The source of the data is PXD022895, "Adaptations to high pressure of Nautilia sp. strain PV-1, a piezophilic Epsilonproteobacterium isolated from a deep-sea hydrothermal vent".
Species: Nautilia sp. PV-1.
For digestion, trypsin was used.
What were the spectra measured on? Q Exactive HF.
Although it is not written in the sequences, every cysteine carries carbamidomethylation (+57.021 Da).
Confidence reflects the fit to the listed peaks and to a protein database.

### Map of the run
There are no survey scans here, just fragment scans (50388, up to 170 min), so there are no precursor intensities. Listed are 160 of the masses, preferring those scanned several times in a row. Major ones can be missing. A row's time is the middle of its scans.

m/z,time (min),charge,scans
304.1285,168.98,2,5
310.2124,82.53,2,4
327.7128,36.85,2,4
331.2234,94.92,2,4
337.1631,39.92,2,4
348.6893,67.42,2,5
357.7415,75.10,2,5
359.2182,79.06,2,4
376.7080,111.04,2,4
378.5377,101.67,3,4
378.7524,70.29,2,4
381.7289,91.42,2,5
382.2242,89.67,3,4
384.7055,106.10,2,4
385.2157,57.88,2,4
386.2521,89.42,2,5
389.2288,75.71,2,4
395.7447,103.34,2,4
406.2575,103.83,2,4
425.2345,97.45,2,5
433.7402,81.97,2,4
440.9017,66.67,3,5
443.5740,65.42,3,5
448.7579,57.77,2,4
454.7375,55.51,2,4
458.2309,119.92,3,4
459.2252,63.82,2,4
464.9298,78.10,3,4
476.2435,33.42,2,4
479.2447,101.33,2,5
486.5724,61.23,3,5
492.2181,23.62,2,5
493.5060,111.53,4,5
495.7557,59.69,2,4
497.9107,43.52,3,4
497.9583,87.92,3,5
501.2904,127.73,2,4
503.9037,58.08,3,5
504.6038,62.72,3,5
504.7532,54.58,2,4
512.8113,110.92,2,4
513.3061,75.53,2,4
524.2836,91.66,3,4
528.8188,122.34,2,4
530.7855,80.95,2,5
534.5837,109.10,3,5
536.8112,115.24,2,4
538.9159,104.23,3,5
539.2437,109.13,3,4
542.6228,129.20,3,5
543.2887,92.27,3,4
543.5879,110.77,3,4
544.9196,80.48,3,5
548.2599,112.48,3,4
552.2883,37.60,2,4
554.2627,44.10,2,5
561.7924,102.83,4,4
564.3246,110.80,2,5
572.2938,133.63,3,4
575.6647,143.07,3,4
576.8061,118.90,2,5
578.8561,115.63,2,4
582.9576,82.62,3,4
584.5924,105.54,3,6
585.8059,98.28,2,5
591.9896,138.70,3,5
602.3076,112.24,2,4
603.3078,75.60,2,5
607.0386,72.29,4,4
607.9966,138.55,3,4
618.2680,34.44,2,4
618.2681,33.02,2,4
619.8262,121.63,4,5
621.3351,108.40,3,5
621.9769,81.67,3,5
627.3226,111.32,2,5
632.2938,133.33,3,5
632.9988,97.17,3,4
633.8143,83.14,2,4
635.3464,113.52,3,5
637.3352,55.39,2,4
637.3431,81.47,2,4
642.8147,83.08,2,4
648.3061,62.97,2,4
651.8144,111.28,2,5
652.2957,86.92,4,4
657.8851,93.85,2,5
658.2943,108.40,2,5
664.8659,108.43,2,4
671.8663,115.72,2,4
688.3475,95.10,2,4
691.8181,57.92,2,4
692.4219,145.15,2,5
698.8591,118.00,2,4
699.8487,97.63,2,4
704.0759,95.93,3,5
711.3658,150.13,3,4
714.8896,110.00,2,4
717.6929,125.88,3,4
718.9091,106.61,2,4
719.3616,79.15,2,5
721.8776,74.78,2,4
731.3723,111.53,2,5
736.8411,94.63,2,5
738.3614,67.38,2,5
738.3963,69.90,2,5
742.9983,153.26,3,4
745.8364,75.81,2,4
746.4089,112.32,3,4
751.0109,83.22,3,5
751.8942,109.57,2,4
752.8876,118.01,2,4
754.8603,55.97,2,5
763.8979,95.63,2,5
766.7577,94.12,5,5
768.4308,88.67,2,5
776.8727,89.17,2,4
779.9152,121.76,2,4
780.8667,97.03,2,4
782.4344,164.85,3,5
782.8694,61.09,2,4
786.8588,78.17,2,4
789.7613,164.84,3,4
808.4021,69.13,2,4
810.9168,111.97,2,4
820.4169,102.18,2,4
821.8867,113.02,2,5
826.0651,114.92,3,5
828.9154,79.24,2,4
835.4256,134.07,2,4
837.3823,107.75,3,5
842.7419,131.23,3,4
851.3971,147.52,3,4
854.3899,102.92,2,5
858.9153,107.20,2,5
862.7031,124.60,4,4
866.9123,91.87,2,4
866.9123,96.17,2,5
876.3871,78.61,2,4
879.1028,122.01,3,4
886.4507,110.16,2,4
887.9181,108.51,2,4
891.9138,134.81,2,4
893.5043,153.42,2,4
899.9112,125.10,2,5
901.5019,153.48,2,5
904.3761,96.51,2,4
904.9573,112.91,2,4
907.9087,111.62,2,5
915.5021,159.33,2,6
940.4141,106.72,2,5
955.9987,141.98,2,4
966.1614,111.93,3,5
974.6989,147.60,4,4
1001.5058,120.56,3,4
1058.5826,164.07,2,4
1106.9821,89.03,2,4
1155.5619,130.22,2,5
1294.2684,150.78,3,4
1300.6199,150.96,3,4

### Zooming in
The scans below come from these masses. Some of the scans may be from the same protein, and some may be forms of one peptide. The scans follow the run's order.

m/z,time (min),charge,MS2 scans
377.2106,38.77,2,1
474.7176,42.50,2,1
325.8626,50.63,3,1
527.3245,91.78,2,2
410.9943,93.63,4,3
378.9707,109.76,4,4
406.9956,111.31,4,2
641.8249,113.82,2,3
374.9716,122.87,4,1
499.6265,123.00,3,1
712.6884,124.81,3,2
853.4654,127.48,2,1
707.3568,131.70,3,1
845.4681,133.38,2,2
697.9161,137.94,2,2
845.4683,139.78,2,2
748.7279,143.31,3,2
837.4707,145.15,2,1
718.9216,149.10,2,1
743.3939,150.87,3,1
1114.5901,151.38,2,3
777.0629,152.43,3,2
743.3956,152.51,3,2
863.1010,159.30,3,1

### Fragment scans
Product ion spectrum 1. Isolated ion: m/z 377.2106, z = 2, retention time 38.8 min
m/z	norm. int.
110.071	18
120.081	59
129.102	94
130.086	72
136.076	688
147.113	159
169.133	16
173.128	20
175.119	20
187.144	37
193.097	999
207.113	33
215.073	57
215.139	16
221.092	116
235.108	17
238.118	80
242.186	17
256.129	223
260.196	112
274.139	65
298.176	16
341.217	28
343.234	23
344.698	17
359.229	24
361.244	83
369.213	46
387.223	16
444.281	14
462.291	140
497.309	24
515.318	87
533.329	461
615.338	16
Call: GYATTIK
Probability correct: 98%
Source protein: DNA-directed RNA polymerase subunit beta' (rpoC, B9L7J7, Nautilia profundicola)
Peak labels: 129.102 -> y1-H2O | 130.086 -> y1-NH3 | 136.076 -> Y immonium | 147.113 -> y1 | 187.144 -> TI-CO internal | 193.097 -> a2 | 207.113 -> YA-CO internal | 215.139 -> TI internal | 221.092 -> b2 | 235.108 -> YA internal | 242.186 -> y2-H2O | 256.129 -> ATT-H2O internal | 260.196 -> y2 | 274.139 -> ATT internal | 343.234 -> y3-H2O | 361.244 -> y3 | 387.223 -> ATTI internal | 444.281 -> y4-H2O | 462.291 -> y4 | 515.318 -> y5-H2O | 533.329 -> y5

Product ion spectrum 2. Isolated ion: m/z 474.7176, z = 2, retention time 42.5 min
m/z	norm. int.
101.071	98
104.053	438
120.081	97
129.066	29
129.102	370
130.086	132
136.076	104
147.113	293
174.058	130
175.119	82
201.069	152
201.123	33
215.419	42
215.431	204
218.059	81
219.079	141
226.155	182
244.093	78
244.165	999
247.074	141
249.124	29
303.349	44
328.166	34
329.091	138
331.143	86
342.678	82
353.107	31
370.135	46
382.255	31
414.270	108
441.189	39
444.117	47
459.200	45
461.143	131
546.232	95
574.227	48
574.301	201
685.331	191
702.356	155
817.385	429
Call: MDQCGLPK
Probability correct: 99%
Source protein: DNA-directed RNA polymerase subunit beta' (rpoC, B9L7J7, Nautilia profundicola)
Peak labels: 101.071 -> Q immonium | 104.053 -> M immonium | 129.102 -> y1-H2O | 130.086 -> y1-NH3 | 147.113 -> y1 | 218.059 -> CG internal | 219.079 -> a2 | 226.155 -> y2-H2O | 244.093 -> DQ internal | 244.165 -> y2 | 247.074 -> b2 | 331.143 -> CGL internal | 414.270 -> y4 | 459.200 -> QCGL internal | 461.143 -> DQCG internal | 574.301 -> y5 | 685.331 -> y6-NH3 | 702.356 -> y6 | 817.385 -> y7

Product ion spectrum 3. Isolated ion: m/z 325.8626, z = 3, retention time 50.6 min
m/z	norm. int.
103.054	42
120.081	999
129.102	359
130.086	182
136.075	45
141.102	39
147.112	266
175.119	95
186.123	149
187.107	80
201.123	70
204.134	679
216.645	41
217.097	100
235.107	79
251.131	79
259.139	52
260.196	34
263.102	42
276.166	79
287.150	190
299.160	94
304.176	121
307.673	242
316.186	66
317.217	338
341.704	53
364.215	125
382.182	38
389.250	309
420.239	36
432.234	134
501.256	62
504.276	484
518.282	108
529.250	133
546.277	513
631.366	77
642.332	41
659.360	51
Call: FRQNLLGK
Probability correct: 99%
Source protein: DNA-directed RNA polymerase subunit beta' (rpoC, B9L7J7, Nautilia profundicola)
Peak labels: 120.081 -> F immonium | 129.102 -> y1-H2O | 130.086 -> y1-NH3 | 147.112 -> y1 | 186.123 -> y2-H2O | 187.107 -> y2-NH3 | 204.134 -> y2 | 287.150 -> b2-NH3 | 304.176 -> b2 | 317.217 -> y3 | 432.234 -> b3 | 518.282 -> a4 | 529.250 -> b4-NH3 | 546.277 -> b4 | 631.366 -> a5 | 642.332 -> b5-NH3 | 659.360 -> b5

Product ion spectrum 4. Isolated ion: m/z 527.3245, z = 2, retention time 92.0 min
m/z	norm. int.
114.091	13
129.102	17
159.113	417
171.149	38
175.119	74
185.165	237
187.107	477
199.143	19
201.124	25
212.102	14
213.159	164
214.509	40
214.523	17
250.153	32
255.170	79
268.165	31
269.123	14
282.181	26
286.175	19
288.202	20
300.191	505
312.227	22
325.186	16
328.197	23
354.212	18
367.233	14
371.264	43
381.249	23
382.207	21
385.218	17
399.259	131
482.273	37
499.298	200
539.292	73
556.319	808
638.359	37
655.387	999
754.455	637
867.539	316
Call: SVIVVGPNLR
Probability correct: 99%
Source protein: DNA-directed RNA polymerase subunit beta' (rpoC, B9L7J7, Nautilia profundicola)
Peak labels: 159.113 -> a2 | 171.149 -> VV-CO internal | 175.119 -> y1 | 185.165 -> VI-CO internal | 187.107 -> b2 | 199.143 -> VV internal | 212.102 -> PN internal | 213.159 -> VI internal | 269.123 -> GPN internal | 282.181 -> b3-H2O | 288.202 -> y2 | 300.191 -> b3 | 312.227 -> VIV internal | 325.186 -> PNL internal | 328.197 -> y6²⁺ | 371.264 -> a4 | 381.249 -> b4-H2O | 382.207 -> GPNL internal | 385.218 -> y3-NH3 | 399.259 -> b4 | 482.273 -> y4-NH3 | 499.298 -> y4 | 539.292 -> y5-NH3 | 556.319 -> y5 | 638.359 -> y6-NH3 | 655.387 -> y6 | 754.455 -> y7 | 867.539 -> y8

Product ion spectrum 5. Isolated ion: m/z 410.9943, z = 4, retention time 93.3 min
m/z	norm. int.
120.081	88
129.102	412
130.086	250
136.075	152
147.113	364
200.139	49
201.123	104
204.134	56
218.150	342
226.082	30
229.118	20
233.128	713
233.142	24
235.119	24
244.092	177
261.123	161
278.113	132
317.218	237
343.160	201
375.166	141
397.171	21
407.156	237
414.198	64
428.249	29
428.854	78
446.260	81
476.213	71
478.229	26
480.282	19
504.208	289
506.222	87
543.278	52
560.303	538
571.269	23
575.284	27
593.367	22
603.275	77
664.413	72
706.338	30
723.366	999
Call: KM(+15.99)ALELFKPHLIGK
Probability correct: 90%
Source protein: DNA-directed RNA polymerase subunit beta' (rpoC, B9L7J7, Nautilia profundicola)
Peak labels: 120.081 -> F immonium | 129.102 -> y1-H2O | 130.086 -> y1-NH3 | 147.113 -> y1 | 204.134 -> y2 | 317.218 -> y3 | 480.282 -> b8-H2O²⁺ | 664.413 -> y6

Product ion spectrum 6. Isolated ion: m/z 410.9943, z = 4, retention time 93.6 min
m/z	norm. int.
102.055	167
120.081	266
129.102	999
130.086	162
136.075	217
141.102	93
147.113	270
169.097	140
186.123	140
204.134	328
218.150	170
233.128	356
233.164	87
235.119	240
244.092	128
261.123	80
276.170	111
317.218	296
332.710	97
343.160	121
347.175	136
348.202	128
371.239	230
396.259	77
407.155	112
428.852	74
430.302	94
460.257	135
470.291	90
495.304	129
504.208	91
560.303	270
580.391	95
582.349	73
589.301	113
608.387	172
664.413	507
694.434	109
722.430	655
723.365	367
Same precursor as scan 5 and at about the same time. The peaks in common include that scan's y1, y2, y3 and y6.
Call: KM(+15.99)ALELFKPHLIGK
Probability correct: 99%
Source protein: DNA-directed RNA polymerase subunit beta' (rpoC, B9L7J7, Nautilia profundicola)
Peak labels: 102.055 -> E immonium | 120.081 -> F immonium | 129.102 -> y1-H2O | 130.086 -> y1-NH3 | 147.113 -> y1 | 186.123 -> y2-H2O | 204.134 -> y2 | 317.218 -> y3 | 332.710 -> y6²⁺ | 347.175 -> b3 | 348.202 -> PHL internal | 396.259 -> b4-CH4SO | 430.302 -> y4 | 460.257 -> b4 | 470.291 -> y8²⁺ | 582.349 -> y10-H2O²⁺ | 589.301 -> b5 | 664.413 -> y6

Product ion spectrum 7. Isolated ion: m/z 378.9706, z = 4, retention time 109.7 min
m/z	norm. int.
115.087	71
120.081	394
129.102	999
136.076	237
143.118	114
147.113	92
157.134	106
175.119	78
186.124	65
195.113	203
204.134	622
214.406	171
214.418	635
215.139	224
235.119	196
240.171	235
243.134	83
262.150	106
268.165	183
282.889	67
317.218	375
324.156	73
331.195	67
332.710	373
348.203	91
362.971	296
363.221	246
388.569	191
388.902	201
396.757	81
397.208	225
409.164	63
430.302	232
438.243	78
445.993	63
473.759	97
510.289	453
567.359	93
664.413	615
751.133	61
Relative to scan 5, the neutral mass is about 128.09 Da lighter. Shared peaks include that scan's y1, y2, y3 and y6.
Call: M(+15.99)ALELFKPHLIGK
Probability correct: 99%
Source protein: DNA-directed RNA polymerase subunit beta' (rpoC, B9L7J7, Nautilia profundicola)
Peak labels: 120.081 -> F immonium | 129.102 -> y1-H2O | 147.113 -> y1 | 186.124 -> y2-H2O | 204.134 -> y2 | 268.165 -> b3-CH4SO | 317.218 -> y3 | 332.710 -> y6²⁺ | 348.203 -> PHL internal | 362.971 -> precursor-CH4SO⁴⁺ | 363.221 -> precursor-CH4SO⁴⁺ isotope | 396.757 -> y7²⁺ | 397.208 -> b4-CH4SO | 430.302 -> y4 | 473.759 -> b8²⁺ | 510.289 -> b5-CH4SO | 567.359 -> y5 | 664.413 -> y6

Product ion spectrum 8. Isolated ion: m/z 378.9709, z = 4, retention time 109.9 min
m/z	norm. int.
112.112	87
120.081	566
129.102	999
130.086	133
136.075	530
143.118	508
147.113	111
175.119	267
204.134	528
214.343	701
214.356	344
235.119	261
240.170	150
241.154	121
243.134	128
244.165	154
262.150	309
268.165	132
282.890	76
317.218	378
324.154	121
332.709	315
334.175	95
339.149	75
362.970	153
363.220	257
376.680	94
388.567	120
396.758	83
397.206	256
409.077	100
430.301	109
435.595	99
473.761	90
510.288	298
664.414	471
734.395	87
The same precursor as scan 7 and at about the same time. Recurring here: scan 7's b8²⁺, y1, y2, y3, y4, y6, y6²⁺ and y7²⁺.
Call: M(+15.99)ALELFKPHLIGK
Probability correct: 99%
Source protein: DNA-directed RNA polymerase subunit beta' (rpoC, B9L7J7, Nautilia profundicola)
Peak labels: 120.081 -> F immonium | 129.102 -> y1-H2O | 130.086 -> y1-NH3 | 147.113 -> y1 | 204.134 -> y2 | 268.165 -> b3-CH4SO | 317.218 -> y3 | 332.709 -> y6²⁺ | 362.970 -> precursor-CH4SO⁴⁺ | 363.220 -> precursor-CH4SO⁴⁺ isotope | 396.758 -> y7²⁺ | 397.206 -> b4-CH4SO | 430.301 -> y4 | 473.761 -> b8²⁺ | 510.288 -> b5-CH4SO | 664.414 -> y6

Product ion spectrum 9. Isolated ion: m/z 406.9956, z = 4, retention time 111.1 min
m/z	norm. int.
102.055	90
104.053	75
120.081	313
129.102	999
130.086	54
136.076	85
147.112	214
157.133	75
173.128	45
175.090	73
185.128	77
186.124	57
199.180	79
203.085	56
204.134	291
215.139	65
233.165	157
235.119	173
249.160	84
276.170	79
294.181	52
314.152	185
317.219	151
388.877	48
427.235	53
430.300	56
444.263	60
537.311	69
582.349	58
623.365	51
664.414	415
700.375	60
Relative to scan 5, the neutral mass is about 15.99 Da lighter. Shared peaks include scan 5's y1, y2, y3 and y6.
Call: KMALELFKPHLIGK
Probability correct: 90%
Source protein: DNA-directed RNA polymerase subunit beta' (rpoC, B9L7J7, Nautilia profundicola)
Peak labels: 102.055 -> E immonium | 104.053 -> M immonium | 120.081 -> F immonium | 129.102 -> y1-H2O | 130.086 -> y1-NH3 | 147.112 -> y1 | 157.133 -> AL-CO internal | 175.090 -> MA-CO internal | 185.128 -> AL internal | 186.124 -> y2-H2O | 203.085 -> MA internal | 204.134 -> y2 | 235.119 -> PH internal | 276.170 -> FK internal | 314.152 -> b3-NH3 | 317.219 -> y3 | 427.235 -> b4-NH3 | 430.300 -> y4 | 444.263 -> b4 | 582.349 -> y10-H2O²⁺ | 664.414 -> y6

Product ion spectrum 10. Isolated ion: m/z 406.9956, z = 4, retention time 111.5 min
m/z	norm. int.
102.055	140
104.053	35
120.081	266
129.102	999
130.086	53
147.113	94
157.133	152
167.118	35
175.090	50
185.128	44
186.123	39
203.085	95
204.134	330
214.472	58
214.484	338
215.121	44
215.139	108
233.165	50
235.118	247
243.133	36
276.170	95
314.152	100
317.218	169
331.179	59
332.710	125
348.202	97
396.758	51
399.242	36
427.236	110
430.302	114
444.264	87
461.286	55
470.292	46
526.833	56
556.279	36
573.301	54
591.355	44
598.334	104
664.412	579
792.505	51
Same precursor as scan 9 and at about the same time. Shared peaks include that scan's b4, y1, y2, y3, y4 and y6.
Call: KMALELFKPHLIGK
Probability correct: 99%
Source protein: DNA-directed RNA polymerase subunit beta' (rpoC, B9L7J7, Nautilia profundicola)
Peak labels: 102.055 -> E immonium | 104.053 -> M immonium | 120.081 -> F immonium | 129.102 -> y1-H2O | 130.086 -> y1-NH3 | 147.113 -> y1 | 157.133 -> AL-CO internal | 175.090 -> MA-CO internal | 185.128 -> AL internal | 186.123 -> y2-H2O | 203.085 -> MA internal | 204.134 -> y2 | 215.139 -> LE-CO internal | 235.118 -> PH internal | 243.133 -> LE internal | 276.170 -> FK internal | 314.152 -> b3-NH3 | 317.218 -> y3 | 331.179 -> b3 | 332.710 -> y6²⁺ | 348.202 -> PHL internal | 396.758 -> y7²⁺ | 427.236 -> b4-NH3 | 430.302 -> y4 | 444.264 -> b4 | 461.286 -> PHLI internal | 470.292 -> y8²⁺ | 526.833 -> y9²⁺ | 556.279 -> b5-NH3 | 573.301 -> b5 | 591.355 -> y10²⁺ | 598.334 -> b10²⁺ | 664.412 -> y6 | 792.505 -> y7

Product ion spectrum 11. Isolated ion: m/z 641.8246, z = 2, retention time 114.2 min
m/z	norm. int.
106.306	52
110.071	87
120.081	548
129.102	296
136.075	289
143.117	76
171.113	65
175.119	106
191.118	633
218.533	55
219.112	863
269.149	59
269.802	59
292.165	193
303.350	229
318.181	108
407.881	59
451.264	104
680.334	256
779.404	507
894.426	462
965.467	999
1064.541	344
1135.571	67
Call: FAVADVNDLYR
Probability correct: 99%
Source protein: DNA-directed RNA polymerase subunit beta' (rpoC, B9L7J7, Nautilia profundicola)
Peak labels: 120.081 -> F immonium | 136.075 -> Y immonium | 143.117 -> AV-CO internal | 171.113 -> AV internal | 175.119 -> y1 | 191.118 -> a2 | 219.112 -> b2 | 318.181 -> b3 | 451.264 -> y3 | 680.334 -> y5 | 779.404 -> y6 | 894.426 -> y7 | 965.467 -> y8 | 1064.541 -> y9 | 1135.571 -> y10

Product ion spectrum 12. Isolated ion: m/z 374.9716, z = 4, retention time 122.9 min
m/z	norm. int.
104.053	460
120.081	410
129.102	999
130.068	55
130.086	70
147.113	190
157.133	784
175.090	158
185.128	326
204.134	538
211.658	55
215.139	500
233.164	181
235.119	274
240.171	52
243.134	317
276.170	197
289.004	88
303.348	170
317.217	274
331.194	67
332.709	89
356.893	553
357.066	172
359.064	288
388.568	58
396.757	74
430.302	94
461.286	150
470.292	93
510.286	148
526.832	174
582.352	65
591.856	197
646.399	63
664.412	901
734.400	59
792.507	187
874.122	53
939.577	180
Against scan 7, the neutral mass is about 16.00 Da lighter. Recurring here: that scan's y1, y2, y3, y4, y6, y6²⁺ and y7²⁺.
Call: MALELFKPHLIGK
Probability correct: 99%
Source protein: DNA-directed RNA polymerase subunit beta' (rpoC, B9L7J7, Nautilia profundicola)
Peak labels: 104.053 -> M immonium | 120.081 -> F immonium | 129.102 -> y1-H2O | 130.086 -> y1-NH3 | 147.113 -> y1 | 157.133 -> AL-CO internal | 175.090 -> a2 | 185.128 -> AL internal | 204.134 -> y2 | 215.139 -> LE-CO internal | 235.119 -> PH internal | 243.134 -> LE internal | 276.170 -> FK internal | 317.217 -> y3 | 332.709 -> y6²⁺ | 396.757 -> y7²⁺ | 430.302 -> y4 | 461.286 -> PHLI internal | 470.292 -> y8²⁺ | 526.832 -> y9²⁺ | 582.352 -> y10-H2O²⁺ | 664.412 -> y6 | 792.507 -> y7 | 939.577 -> y8

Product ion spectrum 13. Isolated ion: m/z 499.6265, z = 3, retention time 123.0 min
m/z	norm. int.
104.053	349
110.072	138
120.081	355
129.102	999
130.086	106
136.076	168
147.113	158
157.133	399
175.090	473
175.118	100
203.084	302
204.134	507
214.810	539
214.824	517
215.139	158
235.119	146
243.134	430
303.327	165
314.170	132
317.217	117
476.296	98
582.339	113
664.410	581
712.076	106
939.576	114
Same neutral mass as scan 12, in a different charge state and at about the same time. Shared peaks include that scan's y1, y2, y3, y6 and y8.
Call: MALELFKPHLIGK
Probability correct: 99%
Source protein: DNA-directed RNA polymerase subunit beta' (rpoC, B9L7J7, Nautilia profundicola)
Peak labels: 104.053 -> M immonium | 110.072 -> H immonium | 120.081 -> F immonium | 129.102 -> y1-H2O | 130.086 -> y1-NH3 | 147.113 -> y1 | 175.090 -> a2 | 203.084 -> b2 | 204.134 -> y2 | 215.139 -> LE-CO internal | 235.119 -> PH internal | 243.134 -> LE internal | 314.170 -> ALE internal | 317.217 -> y3 | 476.296 -> KPHL internal | 664.410 -> y6 | 939.576 -> y8

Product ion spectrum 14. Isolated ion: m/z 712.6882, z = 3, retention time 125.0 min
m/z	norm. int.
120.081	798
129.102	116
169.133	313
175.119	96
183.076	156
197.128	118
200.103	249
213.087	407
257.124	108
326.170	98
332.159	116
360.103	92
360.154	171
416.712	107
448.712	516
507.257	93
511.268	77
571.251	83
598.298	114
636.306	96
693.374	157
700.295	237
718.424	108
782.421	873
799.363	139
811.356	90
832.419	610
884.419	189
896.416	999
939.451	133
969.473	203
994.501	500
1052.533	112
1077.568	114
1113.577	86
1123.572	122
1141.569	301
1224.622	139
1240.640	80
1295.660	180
Call: M(+15.99)ILHSIAPDFVPVEM(+15.99)YNK
Probability correct: 99%
Source protein: DNA-directed RNA polymerase subunit beta' (rpoC, B9L7J7, Nautilia profundicola)
Peak labels: 120.081 -> F immonium | 129.102 -> y1-H2O | 197.128 -> b2-CH4SO | 213.087 -> PD internal | 326.170 -> PVE internal | 360.154 -> PDF internal | 416.712 -> y7-CH4SO²⁺ | 448.712 -> y7²⁺ | 507.257 -> y4-CH4SO | 511.268 -> b4 | 571.251 -> y4 | 598.298 -> b5 | 693.374 -> b6-H2O | 700.295 -> y5 | 718.424 -> b7-CH4SO | 782.421 -> b7 | 799.363 -> y6 | 832.419 -> y7-CH4SO | 896.416 -> y7 | 994.501 -> b9 | 1077.568 -> b10-CH4SO | 1113.577 -> a10 | 1141.569 -> b10 | 1240.640 -> b11

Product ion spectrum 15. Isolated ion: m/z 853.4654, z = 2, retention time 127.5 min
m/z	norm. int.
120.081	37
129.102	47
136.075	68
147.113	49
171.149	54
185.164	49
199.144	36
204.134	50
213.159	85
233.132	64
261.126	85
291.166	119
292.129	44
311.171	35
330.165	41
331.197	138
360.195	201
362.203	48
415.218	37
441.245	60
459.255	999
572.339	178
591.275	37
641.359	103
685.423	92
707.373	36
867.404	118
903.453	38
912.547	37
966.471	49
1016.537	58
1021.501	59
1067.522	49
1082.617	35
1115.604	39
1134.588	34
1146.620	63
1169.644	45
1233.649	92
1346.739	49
Call: VLM(+15.99)LSSM(+15.99)NILLPASGK
Probability correct: 99%
Source protein: DNA-directed RNA polymerase subunit beta' (rpoC, B9L7J7, Nautilia profundicola)
Peak labels: 129.102 -> y1-H2O | 147.113 -> y1 | 185.164 -> a2 | 204.134 -> y2 | 213.159 -> b2 | 233.132 -> LM(+15.99)-CO internal | 261.126 -> LM(+15.99) internal | 291.166 -> y3 | 360.195 -> b3 | 362.203 -> y4 | 441.245 -> y5-H2O | 459.255 -> y5 | 572.339 -> y6 | 685.423 -> y7 | 912.547 -> y9 | 1021.501 -> b9 | 1082.617 -> y11-CH4SO | 1134.588 -> b10 | 1146.620 -> y11 | 1169.644 -> y12-CH4SO | 1233.649 -> y12 | 1346.739 -> y13

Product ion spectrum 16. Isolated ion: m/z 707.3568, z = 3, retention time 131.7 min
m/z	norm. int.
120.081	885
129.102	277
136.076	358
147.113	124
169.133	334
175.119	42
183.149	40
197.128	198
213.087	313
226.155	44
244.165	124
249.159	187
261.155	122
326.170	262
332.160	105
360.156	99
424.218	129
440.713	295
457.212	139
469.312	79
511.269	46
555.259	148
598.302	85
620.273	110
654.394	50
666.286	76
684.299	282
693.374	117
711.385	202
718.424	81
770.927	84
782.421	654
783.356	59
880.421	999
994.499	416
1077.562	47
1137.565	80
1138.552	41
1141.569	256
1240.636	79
Compared with scan 14, this peptide measures about 15.99 Da lighter. The peaks in common include that scan's b4, b5, b7, b9, b10 and b11. Moved by the same mass, divided by the ion's charge: scan 14's y4 to 555.259, y5 to 684.299, y7 to 880.421, y7²⁺ to 440.713.
Call: M(+15.99)ILHSIAPDFVPVEMYNK
Probability correct: 99%
Source protein: DNA-directed RNA polymerase subunit beta' (rpoC, B9L7J7, Nautilia profundicola)
Peak labels: 120.081 -> F immonium | 129.102 -> y1-H2O | 136.076 -> Y immonium | 147.113 -> y1 | 197.128 -> b2-CH4SO | 213.087 -> PD internal | 261.155 -> y2 | 326.170 -> PVE internal | 360.156 -> PDF internal | 424.218 -> y3 | 440.713 -> y7²⁺ | 457.212 -> PVEM internal | 511.269 -> b4 | 555.259 -> y4 | 598.302 -> b5 | 620.273 -> PVEMY internal | 666.286 -> y5-H2O | 684.299 -> y5 | 693.374 -> b6-H2O | 711.385 -> b6 | 718.424 -> b7-CH4SO | 782.421 -> b7 | 880.421 -> y7 | 994.499 -> b9 | 1141.569 -> b10 | 1240.636 -> b11

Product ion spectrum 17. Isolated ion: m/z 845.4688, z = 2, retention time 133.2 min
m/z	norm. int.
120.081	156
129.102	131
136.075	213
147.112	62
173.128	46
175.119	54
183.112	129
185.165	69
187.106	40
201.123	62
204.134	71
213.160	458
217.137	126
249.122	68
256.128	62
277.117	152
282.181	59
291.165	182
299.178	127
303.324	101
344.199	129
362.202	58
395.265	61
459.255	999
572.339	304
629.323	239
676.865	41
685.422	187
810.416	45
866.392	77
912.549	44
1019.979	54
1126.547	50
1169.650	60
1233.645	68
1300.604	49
Compared with scan 15, the neutral mass is about 15.99 Da lighter. Shared peaks include that scan's y2, y3, y4, y5, y6, y7, y9 and y12. Moved by the same mass: that scan's b3 to 344.199.
Call: VLMLSSM(+15.99)NILLPASGK
Probability correct: 99%
Source protein: DNA-directed RNA polymerase subunit beta' (rpoC, B9L7J7, Nautilia profundicola)
Peak labels: 129.102 -> y1-H2O | 147.112 -> y1 | 173.128 -> LS-CO internal | 183.112 -> LS-H2O internal | 185.165 -> a2 | 187.106 -> y2-NH3 | 201.123 -> LS internal | 204.134 -> y2 | 213.160 -> b2 | 256.128 -> PAS internal | 282.181 -> LPA internal | 291.165 -> y3 | 344.199 -> b3 | 362.202 -> y4 | 395.265 -> LLPA internal | 459.255 -> y5 | 572.339 -> y6 | 685.422 -> y7 | 912.549 -> y9 | 1169.650 -> y12-CH4SO | 1233.645 -> y12

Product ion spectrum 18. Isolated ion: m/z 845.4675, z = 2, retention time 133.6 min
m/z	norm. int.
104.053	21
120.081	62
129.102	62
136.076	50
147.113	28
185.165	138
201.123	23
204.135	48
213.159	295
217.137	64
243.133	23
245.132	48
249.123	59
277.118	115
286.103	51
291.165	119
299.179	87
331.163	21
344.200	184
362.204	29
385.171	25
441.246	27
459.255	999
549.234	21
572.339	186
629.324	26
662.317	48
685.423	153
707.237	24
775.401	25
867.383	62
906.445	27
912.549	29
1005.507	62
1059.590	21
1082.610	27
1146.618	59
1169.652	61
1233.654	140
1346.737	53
Same precursor as scan 17 and at about the same time. Recurring here: scan 17's y2, y3, y4, y5, y6, y7, y9 and y12.
Call: VLMLSSM(+15.99)NILLPASGK
Probability correct: 99%
Source protein: DNA-directed RNA polymerase subunit beta' (rpoC, B9L7J7, Nautilia profundicola)
Peak labels: 104.053 -> M immonium | 129.102 -> y1-H2O | 147.113 -> y1 | 185.165 -> a2 | 201.123 -> LS internal | 204.135 -> y2 | 213.159 -> b2 | 217.137 -> LM-CO internal | 245.132 -> LM internal | 291.165 -> y3 | 344.200 -> b3 | 362.204 -> y4 | 441.246 -> y5-H2O | 459.255 -> y5 | 572.339 -> y6 | 685.423 -> y7 | 912.549 -> y9 | 1005.507 -> b9 | 1059.590 -> y10 | 1146.618 -> y11 | 1169.652 -> y12-CH4SO | 1233.654 -> y12 | 1346.737 -> y13

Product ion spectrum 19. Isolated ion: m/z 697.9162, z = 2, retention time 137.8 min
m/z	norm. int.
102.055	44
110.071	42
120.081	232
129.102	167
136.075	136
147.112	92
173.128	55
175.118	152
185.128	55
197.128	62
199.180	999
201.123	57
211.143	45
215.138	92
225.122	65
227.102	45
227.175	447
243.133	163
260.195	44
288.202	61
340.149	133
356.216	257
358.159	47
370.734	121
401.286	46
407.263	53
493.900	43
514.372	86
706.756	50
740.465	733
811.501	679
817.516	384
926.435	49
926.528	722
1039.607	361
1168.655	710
Call: LIELDAPEIIIR
Probability correct: 99%
Source protein: DNA-directed RNA polymerase subunit beta' (rpoC, B9L7J7, Nautilia profundicola)
Peak labels: 102.055 -> E immonium | 175.118 -> y1 | 199.180 -> a2 | 215.138 -> IE-CO internal | 225.122 -> IE-H2O internal | 227.102 -> PE internal | 227.175 -> b2 | 243.133 -> IE internal | 288.202 -> y2 | 340.149 -> ELD-H2O internal | 356.216 -> b3 | 358.159 -> ELD internal | 370.734 -> y6²⁺ | 401.286 -> y3 | 514.372 -> y4 | 740.465 -> y6 | 811.501 -> y7 | 926.528 -> y8 | 1039.607 -> y9 | 1168.655 -> y10

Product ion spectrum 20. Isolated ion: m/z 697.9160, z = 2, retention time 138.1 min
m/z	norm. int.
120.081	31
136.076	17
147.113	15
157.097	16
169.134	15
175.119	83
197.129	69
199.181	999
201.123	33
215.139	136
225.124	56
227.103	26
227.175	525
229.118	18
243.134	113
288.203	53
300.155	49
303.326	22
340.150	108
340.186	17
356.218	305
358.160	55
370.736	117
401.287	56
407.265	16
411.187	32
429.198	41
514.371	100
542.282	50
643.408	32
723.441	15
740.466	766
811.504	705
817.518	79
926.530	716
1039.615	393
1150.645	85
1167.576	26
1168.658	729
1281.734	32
Same precursor as scan 19 and at about the same time. Recurring here: scan 19's y3, y4, y6, y6²⁺, y7, y8, y9 and y10.
Call: LIELDAPEIIIR
Probability correct: 99%
Source protein: DNA-directed RNA polymerase subunit beta' (rpoC, B9L7J7, Nautilia profundicola)
Peak labels: 175.119 -> y1 | 199.181 -> a2 | 201.123 -> LD-CO internal | 215.139 -> IE-CO internal | 225.124 -> IE-H2O internal | 227.103 -> PE internal | 227.175 -> b2 | 229.118 -> LD internal | 243.134 -> IE internal | 288.203 -> y2 | 300.155 -> LDA internal | 340.150 -> ELD-H2O internal | 340.186 -> PEI internal | 356.218 -> b3 | 358.160 -> ELD internal | 370.736 -> y6²⁺ | 401.287 -> y3 | 429.198 -> ELDA internal | 514.371 -> y4 | 643.408 -> y5 | 723.441 -> y6-NH3 | 740.466 -> y6 | 811.504 -> y7 | 926.530 -> y8 | 1039.615 -> y9 | 1150.645 -> y10-H2O | 1168.658 -> y10 | 1281.734 -> y11

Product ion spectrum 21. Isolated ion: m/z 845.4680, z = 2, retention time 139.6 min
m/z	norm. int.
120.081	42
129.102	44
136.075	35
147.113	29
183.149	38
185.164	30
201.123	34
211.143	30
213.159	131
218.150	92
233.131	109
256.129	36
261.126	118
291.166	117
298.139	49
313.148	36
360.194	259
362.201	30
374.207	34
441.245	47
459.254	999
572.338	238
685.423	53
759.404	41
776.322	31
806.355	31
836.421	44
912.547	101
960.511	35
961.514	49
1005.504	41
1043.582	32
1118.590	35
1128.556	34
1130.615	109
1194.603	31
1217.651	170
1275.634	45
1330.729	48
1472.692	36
The same precursor as scan 18, but 6 min later. A modification may sit on another residue here, which would move the fragments between the two sites. Recurring here: that scan's b9, y1, y3, y4, y5, y6, y7 and y9.
Call: VLM(+15.99)LSSMNILLPASGK
Probability correct: 99%
Source protein: DNA-directed RNA polymerase subunit beta' (rpoC, B9L7J7, Nautilia profundicola)
Peak labels: 129.102 -> y1-H2O | 147.113 -> y1 | 183.149 -> LP-CO internal | 185.164 -> a2 | 201.123 -> LS internal | 211.143 -> LP internal | 213.159 -> b2 | 233.131 -> LM(+15.99)-CO internal | 256.129 -> PAS internal | 261.126 -> LM(+15.99) internal | 291.166 -> y3 | 313.148 -> PASG internal | 360.194 -> b3 | 362.201 -> y4 | 374.207 -> LM(+15.99)L internal | 441.245 -> y5-H2O | 459.254 -> y5 | 572.338 -> y6 | 685.423 -> y7 | 912.547 -> y9 | 1005.504 -> b9 | 1043.582 -> y10 | 1118.590 -> b10 | 1130.615 -> y11 | 1217.651 -> y12 | 1330.729 -> y13

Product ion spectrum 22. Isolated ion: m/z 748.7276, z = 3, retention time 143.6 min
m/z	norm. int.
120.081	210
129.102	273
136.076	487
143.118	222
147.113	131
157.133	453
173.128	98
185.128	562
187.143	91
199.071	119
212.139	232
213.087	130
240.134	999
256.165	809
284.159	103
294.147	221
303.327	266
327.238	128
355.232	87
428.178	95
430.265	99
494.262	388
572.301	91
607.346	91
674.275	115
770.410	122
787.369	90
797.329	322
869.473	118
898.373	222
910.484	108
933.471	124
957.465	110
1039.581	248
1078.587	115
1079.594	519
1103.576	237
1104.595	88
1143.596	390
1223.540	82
Call: AIAVPSQDM(+15.99)VLGIYYISLM(+15.99)K
Probability correct: 99%
Source protein: DNA-directed RNA polymerase subunit beta' (rpoC, B9L7J7, Nautilia profundicola)
Peak labels: 129.102 -> y1-H2O | 136.076 -> Y immonium | 147.113 -> y1 | 157.133 -> a2 | 185.128 -> b2 | 256.165 -> b3 | 284.159 -> VPS internal | 294.147 -> y2 | 327.238 -> a4 | 355.232 -> b4 | 428.178 -> PSQD internal | 430.265 -> y4-CH4SO | 494.262 -> y4 | 607.346 -> y5 | 674.275 -> PSQDM(+15.99)V internal | 770.410 -> y6 | 869.473 -> y7-CH4SO | 933.471 -> y7 | 1039.581 -> y9-CH4SO | 1103.576 -> y9

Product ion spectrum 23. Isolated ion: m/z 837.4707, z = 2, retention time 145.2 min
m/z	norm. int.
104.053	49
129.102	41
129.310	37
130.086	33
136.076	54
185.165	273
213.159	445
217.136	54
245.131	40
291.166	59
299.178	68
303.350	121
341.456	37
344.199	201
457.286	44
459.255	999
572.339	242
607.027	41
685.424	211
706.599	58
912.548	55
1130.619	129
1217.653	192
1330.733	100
Compared with scan 18, this peptide measures about 15.99 Da lighter. Recurring here: scan 18's b2, b3, y3, y5, y6, y7 and y9. Moved by the same mass: that scan's y11 to 1130.619, y12 to 1217.653, y13 to 1330.733.
Call: VLMLSSMNILLPASGK
Probability correct: 99%
Source protein: DNA-directed RNA polymerase subunit beta' (rpoC, B9L7J7, Nautilia profundicola)
Peak labels: 104.053 -> M immonium | 129.102 -> y1-H2O | 130.086 -> y1-NH3 | 185.165 -> a2 | 213.159 -> b2 | 217.136 -> LM-CO internal | 245.131 -> LM internal | 291.166 -> y3 | 344.199 -> b3 | 457.286 -> b4 | 459.255 -> y5 | 572.339 -> y6 | 685.424 -> y7 | 912.548 -> y9 | 1130.619 -> y11 | 1217.653 -> y12 | 1330.733 -> y13

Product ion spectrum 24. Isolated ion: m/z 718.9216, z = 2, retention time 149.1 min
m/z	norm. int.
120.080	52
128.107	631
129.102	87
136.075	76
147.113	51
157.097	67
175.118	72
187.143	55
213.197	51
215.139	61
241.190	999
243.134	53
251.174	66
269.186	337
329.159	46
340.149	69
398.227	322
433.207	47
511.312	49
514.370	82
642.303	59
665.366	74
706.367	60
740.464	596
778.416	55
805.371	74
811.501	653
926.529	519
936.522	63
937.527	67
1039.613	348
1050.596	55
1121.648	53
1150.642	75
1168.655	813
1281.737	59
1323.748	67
Compared with scan 19, this peptide measures about 42.01 Da heavier. Shared peaks include scan 19's y1, y4, y6, y7, y8, y9 and y10. Moved by the same mass: scan 19's b2 to 269.186, b3 to 398.227.
Call: (+42.01)-LIELDAPEIIIR
Probability correct: 70%
Source protein: DNA-directed RNA polymerase subunit beta' (rpoC, B9L7J7, Nautilia profundicola), if the peptide is right
Peak labels: 128.107 -> a1 | 175.118 -> y1 | 215.139 -> IE-CO internal | 241.190 -> a2 | 243.134 -> IE internal | 251.174 -> b2-H2O | 269.186 -> b2 | 398.227 -> b3 | 511.312 -> b4 | 514.370 -> y4 | 740.464 -> y6 | 811.501 -> y7 | 926.529 -> y8 | 1039.613 -> y9 | 1150.642 -> y10-H2O | 1168.655 -> y10 | 1281.737 -> y11

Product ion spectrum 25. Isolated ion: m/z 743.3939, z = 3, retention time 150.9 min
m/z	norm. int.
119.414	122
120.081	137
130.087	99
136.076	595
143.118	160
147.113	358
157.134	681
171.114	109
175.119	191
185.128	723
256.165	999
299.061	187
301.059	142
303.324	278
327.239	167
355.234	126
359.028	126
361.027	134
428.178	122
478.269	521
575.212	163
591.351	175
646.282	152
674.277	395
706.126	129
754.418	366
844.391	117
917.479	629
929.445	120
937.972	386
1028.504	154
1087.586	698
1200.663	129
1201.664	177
Relative to scan 22, the neutral mass is about 16.00 Da lighter. The peaks in common include that scan's b2, b3, b4 and y1. Moved by the same mass: scan 22's y4 to 478.269, y5 to 591.351, y6 to 754.418, y7 to 917.479, y9 to 1087.586.
Call: AIAVPSQDM(+15.99)VLGIYYISLMK
Probability correct: 99%
Source protein: DNA-directed RNA polymerase subunit beta' (rpoC, B9L7J7, Nautilia profundicola)
Peak labels: 130.087 -> y1-NH3 | 136.076 -> Y immonium | 143.118 -> AV-CO internal | 147.113 -> y1 | 157.134 -> a2 | 171.114 -> AV internal | 185.128 -> b2 | 256.165 -> b3 | 327.239 -> a4 | 355.234 -> b4 | 428.178 -> PSQD internal | 478.269 -> y4 | 575.212 -> PSQDM(+15.99) internal | 591.351 -> y5 | 674.277 -> PSQDM(+15.99)V internal | 754.418 -> y6 | 917.479 -> y7 | 929.445 -> b9 | 1028.504 -> b10 | 1087.586 -> y9 | 1200.663 -> y10 | 1201.664 -> y10 isotope

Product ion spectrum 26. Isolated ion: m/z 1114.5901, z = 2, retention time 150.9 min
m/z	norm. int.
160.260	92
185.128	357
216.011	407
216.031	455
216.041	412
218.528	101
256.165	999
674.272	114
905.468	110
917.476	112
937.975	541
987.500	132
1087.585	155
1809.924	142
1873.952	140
Same neutral mass as scan 25, in a different charge state and at about the same time. Recurring here: scan 25's b2, b3, y7 and y9.
Call: AIAVPSQDM(+15.99)VLGIYYISLMK
Probability correct: 90%
Source protein: DNA-directed RNA polymerase subunit beta' (rpoC, B9L7J7, Nautilia profundicola)
Peak labels: 185.128 -> b2 | 256.165 -> b3 | 917.476 -> y7 | 1087.585 -> y9 | 1873.952 -> y16

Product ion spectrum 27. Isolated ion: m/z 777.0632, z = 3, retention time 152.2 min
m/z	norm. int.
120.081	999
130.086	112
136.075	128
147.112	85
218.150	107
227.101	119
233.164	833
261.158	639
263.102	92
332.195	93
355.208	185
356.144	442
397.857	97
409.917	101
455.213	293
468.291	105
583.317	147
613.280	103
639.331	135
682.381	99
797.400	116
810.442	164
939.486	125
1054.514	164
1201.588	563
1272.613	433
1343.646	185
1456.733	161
Call: LFASPEEVLAAFDEGAVDLHAK
Probability correct: 99%
Source protein: DNA-directed RNA polymerase subunit beta' (rpoC, B9L7J7, Nautilia profundicola)
Peak labels: 120.081 -> F immonium | 130.086 -> y1-NH3 | 147.112 -> y1 | 218.150 -> y2 | 227.101 -> PE internal | 233.164 -> a2 | 261.158 -> b2 | 263.102 -> FD internal | 332.195 -> b3 | 355.208 -> y3 | 356.144 -> PEE internal | 455.213 -> PEEV internal | 468.291 -> y4 | 583.317 -> y5 | 639.331 -> PEEVLA internal | 682.381 -> y6 | 810.442 -> y8 | 939.486 -> y9 | 1054.514 -> y10 | 1201.588 -> y11 | 1272.613 -> y12 | 1343.646 -> y13 | 1456.733 -> y14

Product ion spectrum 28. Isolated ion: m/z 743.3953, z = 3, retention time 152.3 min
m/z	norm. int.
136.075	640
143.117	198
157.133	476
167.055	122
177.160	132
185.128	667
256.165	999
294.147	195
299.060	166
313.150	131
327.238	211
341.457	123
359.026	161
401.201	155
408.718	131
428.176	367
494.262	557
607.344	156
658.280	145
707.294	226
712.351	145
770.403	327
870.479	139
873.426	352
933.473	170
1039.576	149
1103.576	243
Against scan 22, the neutral mass is about 16.00 Da lighter. Shared peaks include scan 22's b2, b3, y2, y4, y5, y6, y7 and y9.
Call: AIAVPSQDMVLGIYYISLM(+15.99)K
Probability correct: 90%
Source protein: DNA-directed RNA polymerase subunit beta' (rpoC, B9L7J7, Nautilia profundicola)
Peak labels: 136.075 -> Y immonium | 157.133 -> a2 | 185.128 -> b2 | 256.165 -> b3 | 294.147 -> y2 | 313.150 -> PSQ internal | 428.176 -> PSQD internal | 494.262 -> y4 | 607.344 -> y5 | 658.280 -> PSQDMV internal | 770.403 -> y6 | 933.473 -> y7 | 1039.576 -> y9-CH4SO | 1103.576 -> y9

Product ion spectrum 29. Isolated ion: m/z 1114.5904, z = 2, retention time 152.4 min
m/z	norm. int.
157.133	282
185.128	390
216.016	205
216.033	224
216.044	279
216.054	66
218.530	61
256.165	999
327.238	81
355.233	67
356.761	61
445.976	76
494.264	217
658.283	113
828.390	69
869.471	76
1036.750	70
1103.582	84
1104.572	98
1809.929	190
The same neutral mass as scan 28, in a different charge state and at about the same time. Shared peaks include that scan's b2, b3, y4 and y9.
Call: AIAVPSQDMVLGIYYISLM(+15.99)K
Probability correct: 90%
Source protein: DNA-directed RNA polymerase subunit beta' (rpoC, B9L7J7, Nautilia profundicola)
Peak labels: 157.133 -> a2 | 185.128 -> b2 | 256.165 -> b3 | 327.238 -> a4 | 355.233 -> b4 | 494.264 -> y4 | 658.283 -> PSQDMV internal | 869.471 -> y7-CH4SO | 1103.582 -> y9

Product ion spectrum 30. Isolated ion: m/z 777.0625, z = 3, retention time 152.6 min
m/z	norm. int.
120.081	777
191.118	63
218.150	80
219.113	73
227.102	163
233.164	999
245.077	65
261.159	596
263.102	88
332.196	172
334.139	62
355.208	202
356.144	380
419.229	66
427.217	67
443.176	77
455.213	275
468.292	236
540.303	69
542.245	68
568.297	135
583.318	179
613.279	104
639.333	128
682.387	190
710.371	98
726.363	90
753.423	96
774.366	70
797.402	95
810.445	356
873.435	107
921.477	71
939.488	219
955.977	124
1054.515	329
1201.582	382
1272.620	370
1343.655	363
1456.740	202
The same precursor as scan 27 and at about the same time. Recurring here: that scan's y6, y8, y9, y10, y11, y12, y13 and y14.
Call: LFASPEEVLAAFDEGAVDLHAK
Probability correct: 99%
Source protein: DNA-directed RNA polymerase subunit beta' (rpoC, B9L7J7, Nautilia profundicola)
Peak labels: 120.081 -> F immonium | 191.118 -> FA-CO internal | 218.150 -> y2 | 219.113 -> FA internal | 227.102 -> PE internal | 233.164 -> a2 | 245.077 -> DE internal | 261.159 -> b2 | 263.102 -> FD internal | 332.196 -> b3 | 334.139 -> AFD internal | 355.208 -> y3 | 356.144 -> PEE internal | 419.229 -> b4 | 443.176 -> SPEE internal | 455.213 -> PEEV internal | 468.292 -> y4 | 568.297 -> PEEVL internal | 583.318 -> y5 | 639.333 -> PEEVLA internal | 682.387 -> y6 | 753.423 -> y7 | 774.366 -> b7 | 810.445 -> y8 | 873.435 -> b8 | 921.477 -> y9-H2O | 939.488 -> y9 | 955.977 -> y18²⁺ | 1054.515 -> y10 | 1201.582 -> y11 | 1272.620 -> y12 | 1343.655 -> y13 | 1456.740 -> y14

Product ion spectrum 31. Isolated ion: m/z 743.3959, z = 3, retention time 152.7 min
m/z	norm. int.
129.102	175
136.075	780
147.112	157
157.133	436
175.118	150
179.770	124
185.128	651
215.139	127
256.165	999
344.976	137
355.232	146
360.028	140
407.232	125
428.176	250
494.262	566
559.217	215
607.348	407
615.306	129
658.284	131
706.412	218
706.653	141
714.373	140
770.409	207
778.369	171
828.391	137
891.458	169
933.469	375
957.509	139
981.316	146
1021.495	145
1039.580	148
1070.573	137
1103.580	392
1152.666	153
The same neutral mass as scan 29, at another charge and at about the same time. The peaks in common include that scan's b2, b3, b4, y4 and y9.
Call: AIAVPSQDMVLGIYYISLM(+15.99)K
Probability correct: 99%
Source protein: DNA-directed RNA polymerase subunit beta' (rpoC, B9L7J7, Nautilia profundicola)
Peak labels: 129.102 -> y1-H2O | 136.075 -> Y immonium | 147.112 -> y1 | 157.133 -> a2 | 185.128 -> b2 | 256.165 -> b3 | 355.232 -> b4 | 407.232 -> y3 | 428.176 -> PSQD internal | 494.262 -> y4 | 559.217 -> PSQDM internal | 607.348 -> y5 | 658.284 -> PSQDMV internal | 706.412 -> y6-CH4SO | 770.409 -> y6 | 933.469 -> y7 | 1039.580 -> y9-CH4SO | 1103.580 -> y9 | 1152.666 -> y10-CH4SO

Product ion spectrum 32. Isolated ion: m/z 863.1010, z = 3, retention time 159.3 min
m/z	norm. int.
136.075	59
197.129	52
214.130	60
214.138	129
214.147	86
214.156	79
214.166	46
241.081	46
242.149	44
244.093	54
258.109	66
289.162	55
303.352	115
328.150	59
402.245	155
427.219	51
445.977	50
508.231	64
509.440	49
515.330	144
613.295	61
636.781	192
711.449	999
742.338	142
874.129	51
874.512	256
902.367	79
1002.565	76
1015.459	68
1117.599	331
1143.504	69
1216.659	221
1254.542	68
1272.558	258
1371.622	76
Call: TPEVWECLQEVVDQYPVLLNR
Probability correct: 99%
Source protein: DNA-directed RNA polymerase subunit beta' (rpoC, B9L7J7, Nautilia profundicola)
Peak labels: 136.075 -> Y immonium | 197.129 -> PV internal | 214.156 -> LQ-CO internal | 242.149 -> LQ internal | 244.093 -> DQ internal | 258.109 -> QE internal | 289.162 -> y2 | 328.150 -> b3 | 402.245 -> y3 | 427.219 -> b4 | 515.330 -> y4 | 613.295 -> b5 | 711.449 -> y6 | 742.338 -> b6 | 874.512 -> y7 | 902.367 -> b7 | 1002.565 -> y8 | 1015.459 -> b8 | 1117.599 -> y9 | 1143.504 -> b9 | 1216.659 -> y10 | 1254.542 -> b10-H2O | 1272.558 -> b10 | 1371.622 -> b11

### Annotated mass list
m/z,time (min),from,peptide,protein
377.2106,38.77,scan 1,GYATTIK,rpoC
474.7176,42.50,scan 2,MDQCGLPK,rpoC
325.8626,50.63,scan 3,FRQNLLGK,rpoC
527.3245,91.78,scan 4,SVIVVGPNLR,rpoC
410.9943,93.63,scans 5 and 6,KM(+15.99)ALELFKPHLIGK,rpoC
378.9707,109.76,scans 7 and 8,M(+15.99)ALELFKPHLIGK,rpoC
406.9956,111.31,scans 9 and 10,KMALELFKPHLIGK,rpoC
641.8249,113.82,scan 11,FAVADVNDLYR,rpoC
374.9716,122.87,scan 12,MALELFKPHLIGK,rpoC
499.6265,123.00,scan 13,MALELFKPHLIGK,rpoC
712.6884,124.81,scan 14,M(+15.99)ILHSIAPDFVPVEM(+15.99)YNK,rpoC
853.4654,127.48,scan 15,VLM(+15.99)LSSM(+15.99)NILLPASGK,rpoC
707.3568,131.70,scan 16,M(+15.99)ILHSIAPDFVPVEMYNK,rpoC
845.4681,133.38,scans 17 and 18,VLMLSSM(+15.99)NILLPASGK,rpoC
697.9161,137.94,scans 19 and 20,LIELDAPEIIIR,rpoC
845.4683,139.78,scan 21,VLM(+15.99)LSSMNILLPASGK,rpoC
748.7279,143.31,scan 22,AIAVPSQDM(+15.99)VLGIYYISLM(+15.99)K,rpoC
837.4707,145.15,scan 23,VLMLSSMNILLPASGK,rpoC
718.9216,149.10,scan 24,(+42.01)-LIELDAPEIIIR (uncertain),"rpoC, if the peptide is right"
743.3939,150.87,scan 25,AIAVPSQDM(+15.99)VLGIYYISLMK,rpoC
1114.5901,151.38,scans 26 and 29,AIAVPSQDMVLGIYYISLM(+15.99)K,rpoC
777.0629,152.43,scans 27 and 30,LFASPEEVLAAFDEGAVDLHAK,rpoC
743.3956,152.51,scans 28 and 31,AIAVPSQDMVLGIYYISLM(+15.99)K,rpoC
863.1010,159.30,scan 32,TPEVWECLQEVVDQYPVLLNR,rpoC

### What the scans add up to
- Scans 1, 2, 3, 4, 5, 6, 7, 8, 9, 10, 11, 12, 13, 14, 15, 16, 17, 18, 19, 20, 21, 22, 23, 25, 26, 27, 28, 29, 30, 31 and 32: 13 peptides of DNA-directed RNA polymerase subunit beta' (rpoC, B9L7J7, Nautilia profundicola). These scans cover residues 264-274, 286-297, 342-349, 357-388, 393-399, 409-429, 486-521, 530-551 and 568-585 of its 1500 residues. Scan 24 may belong here too.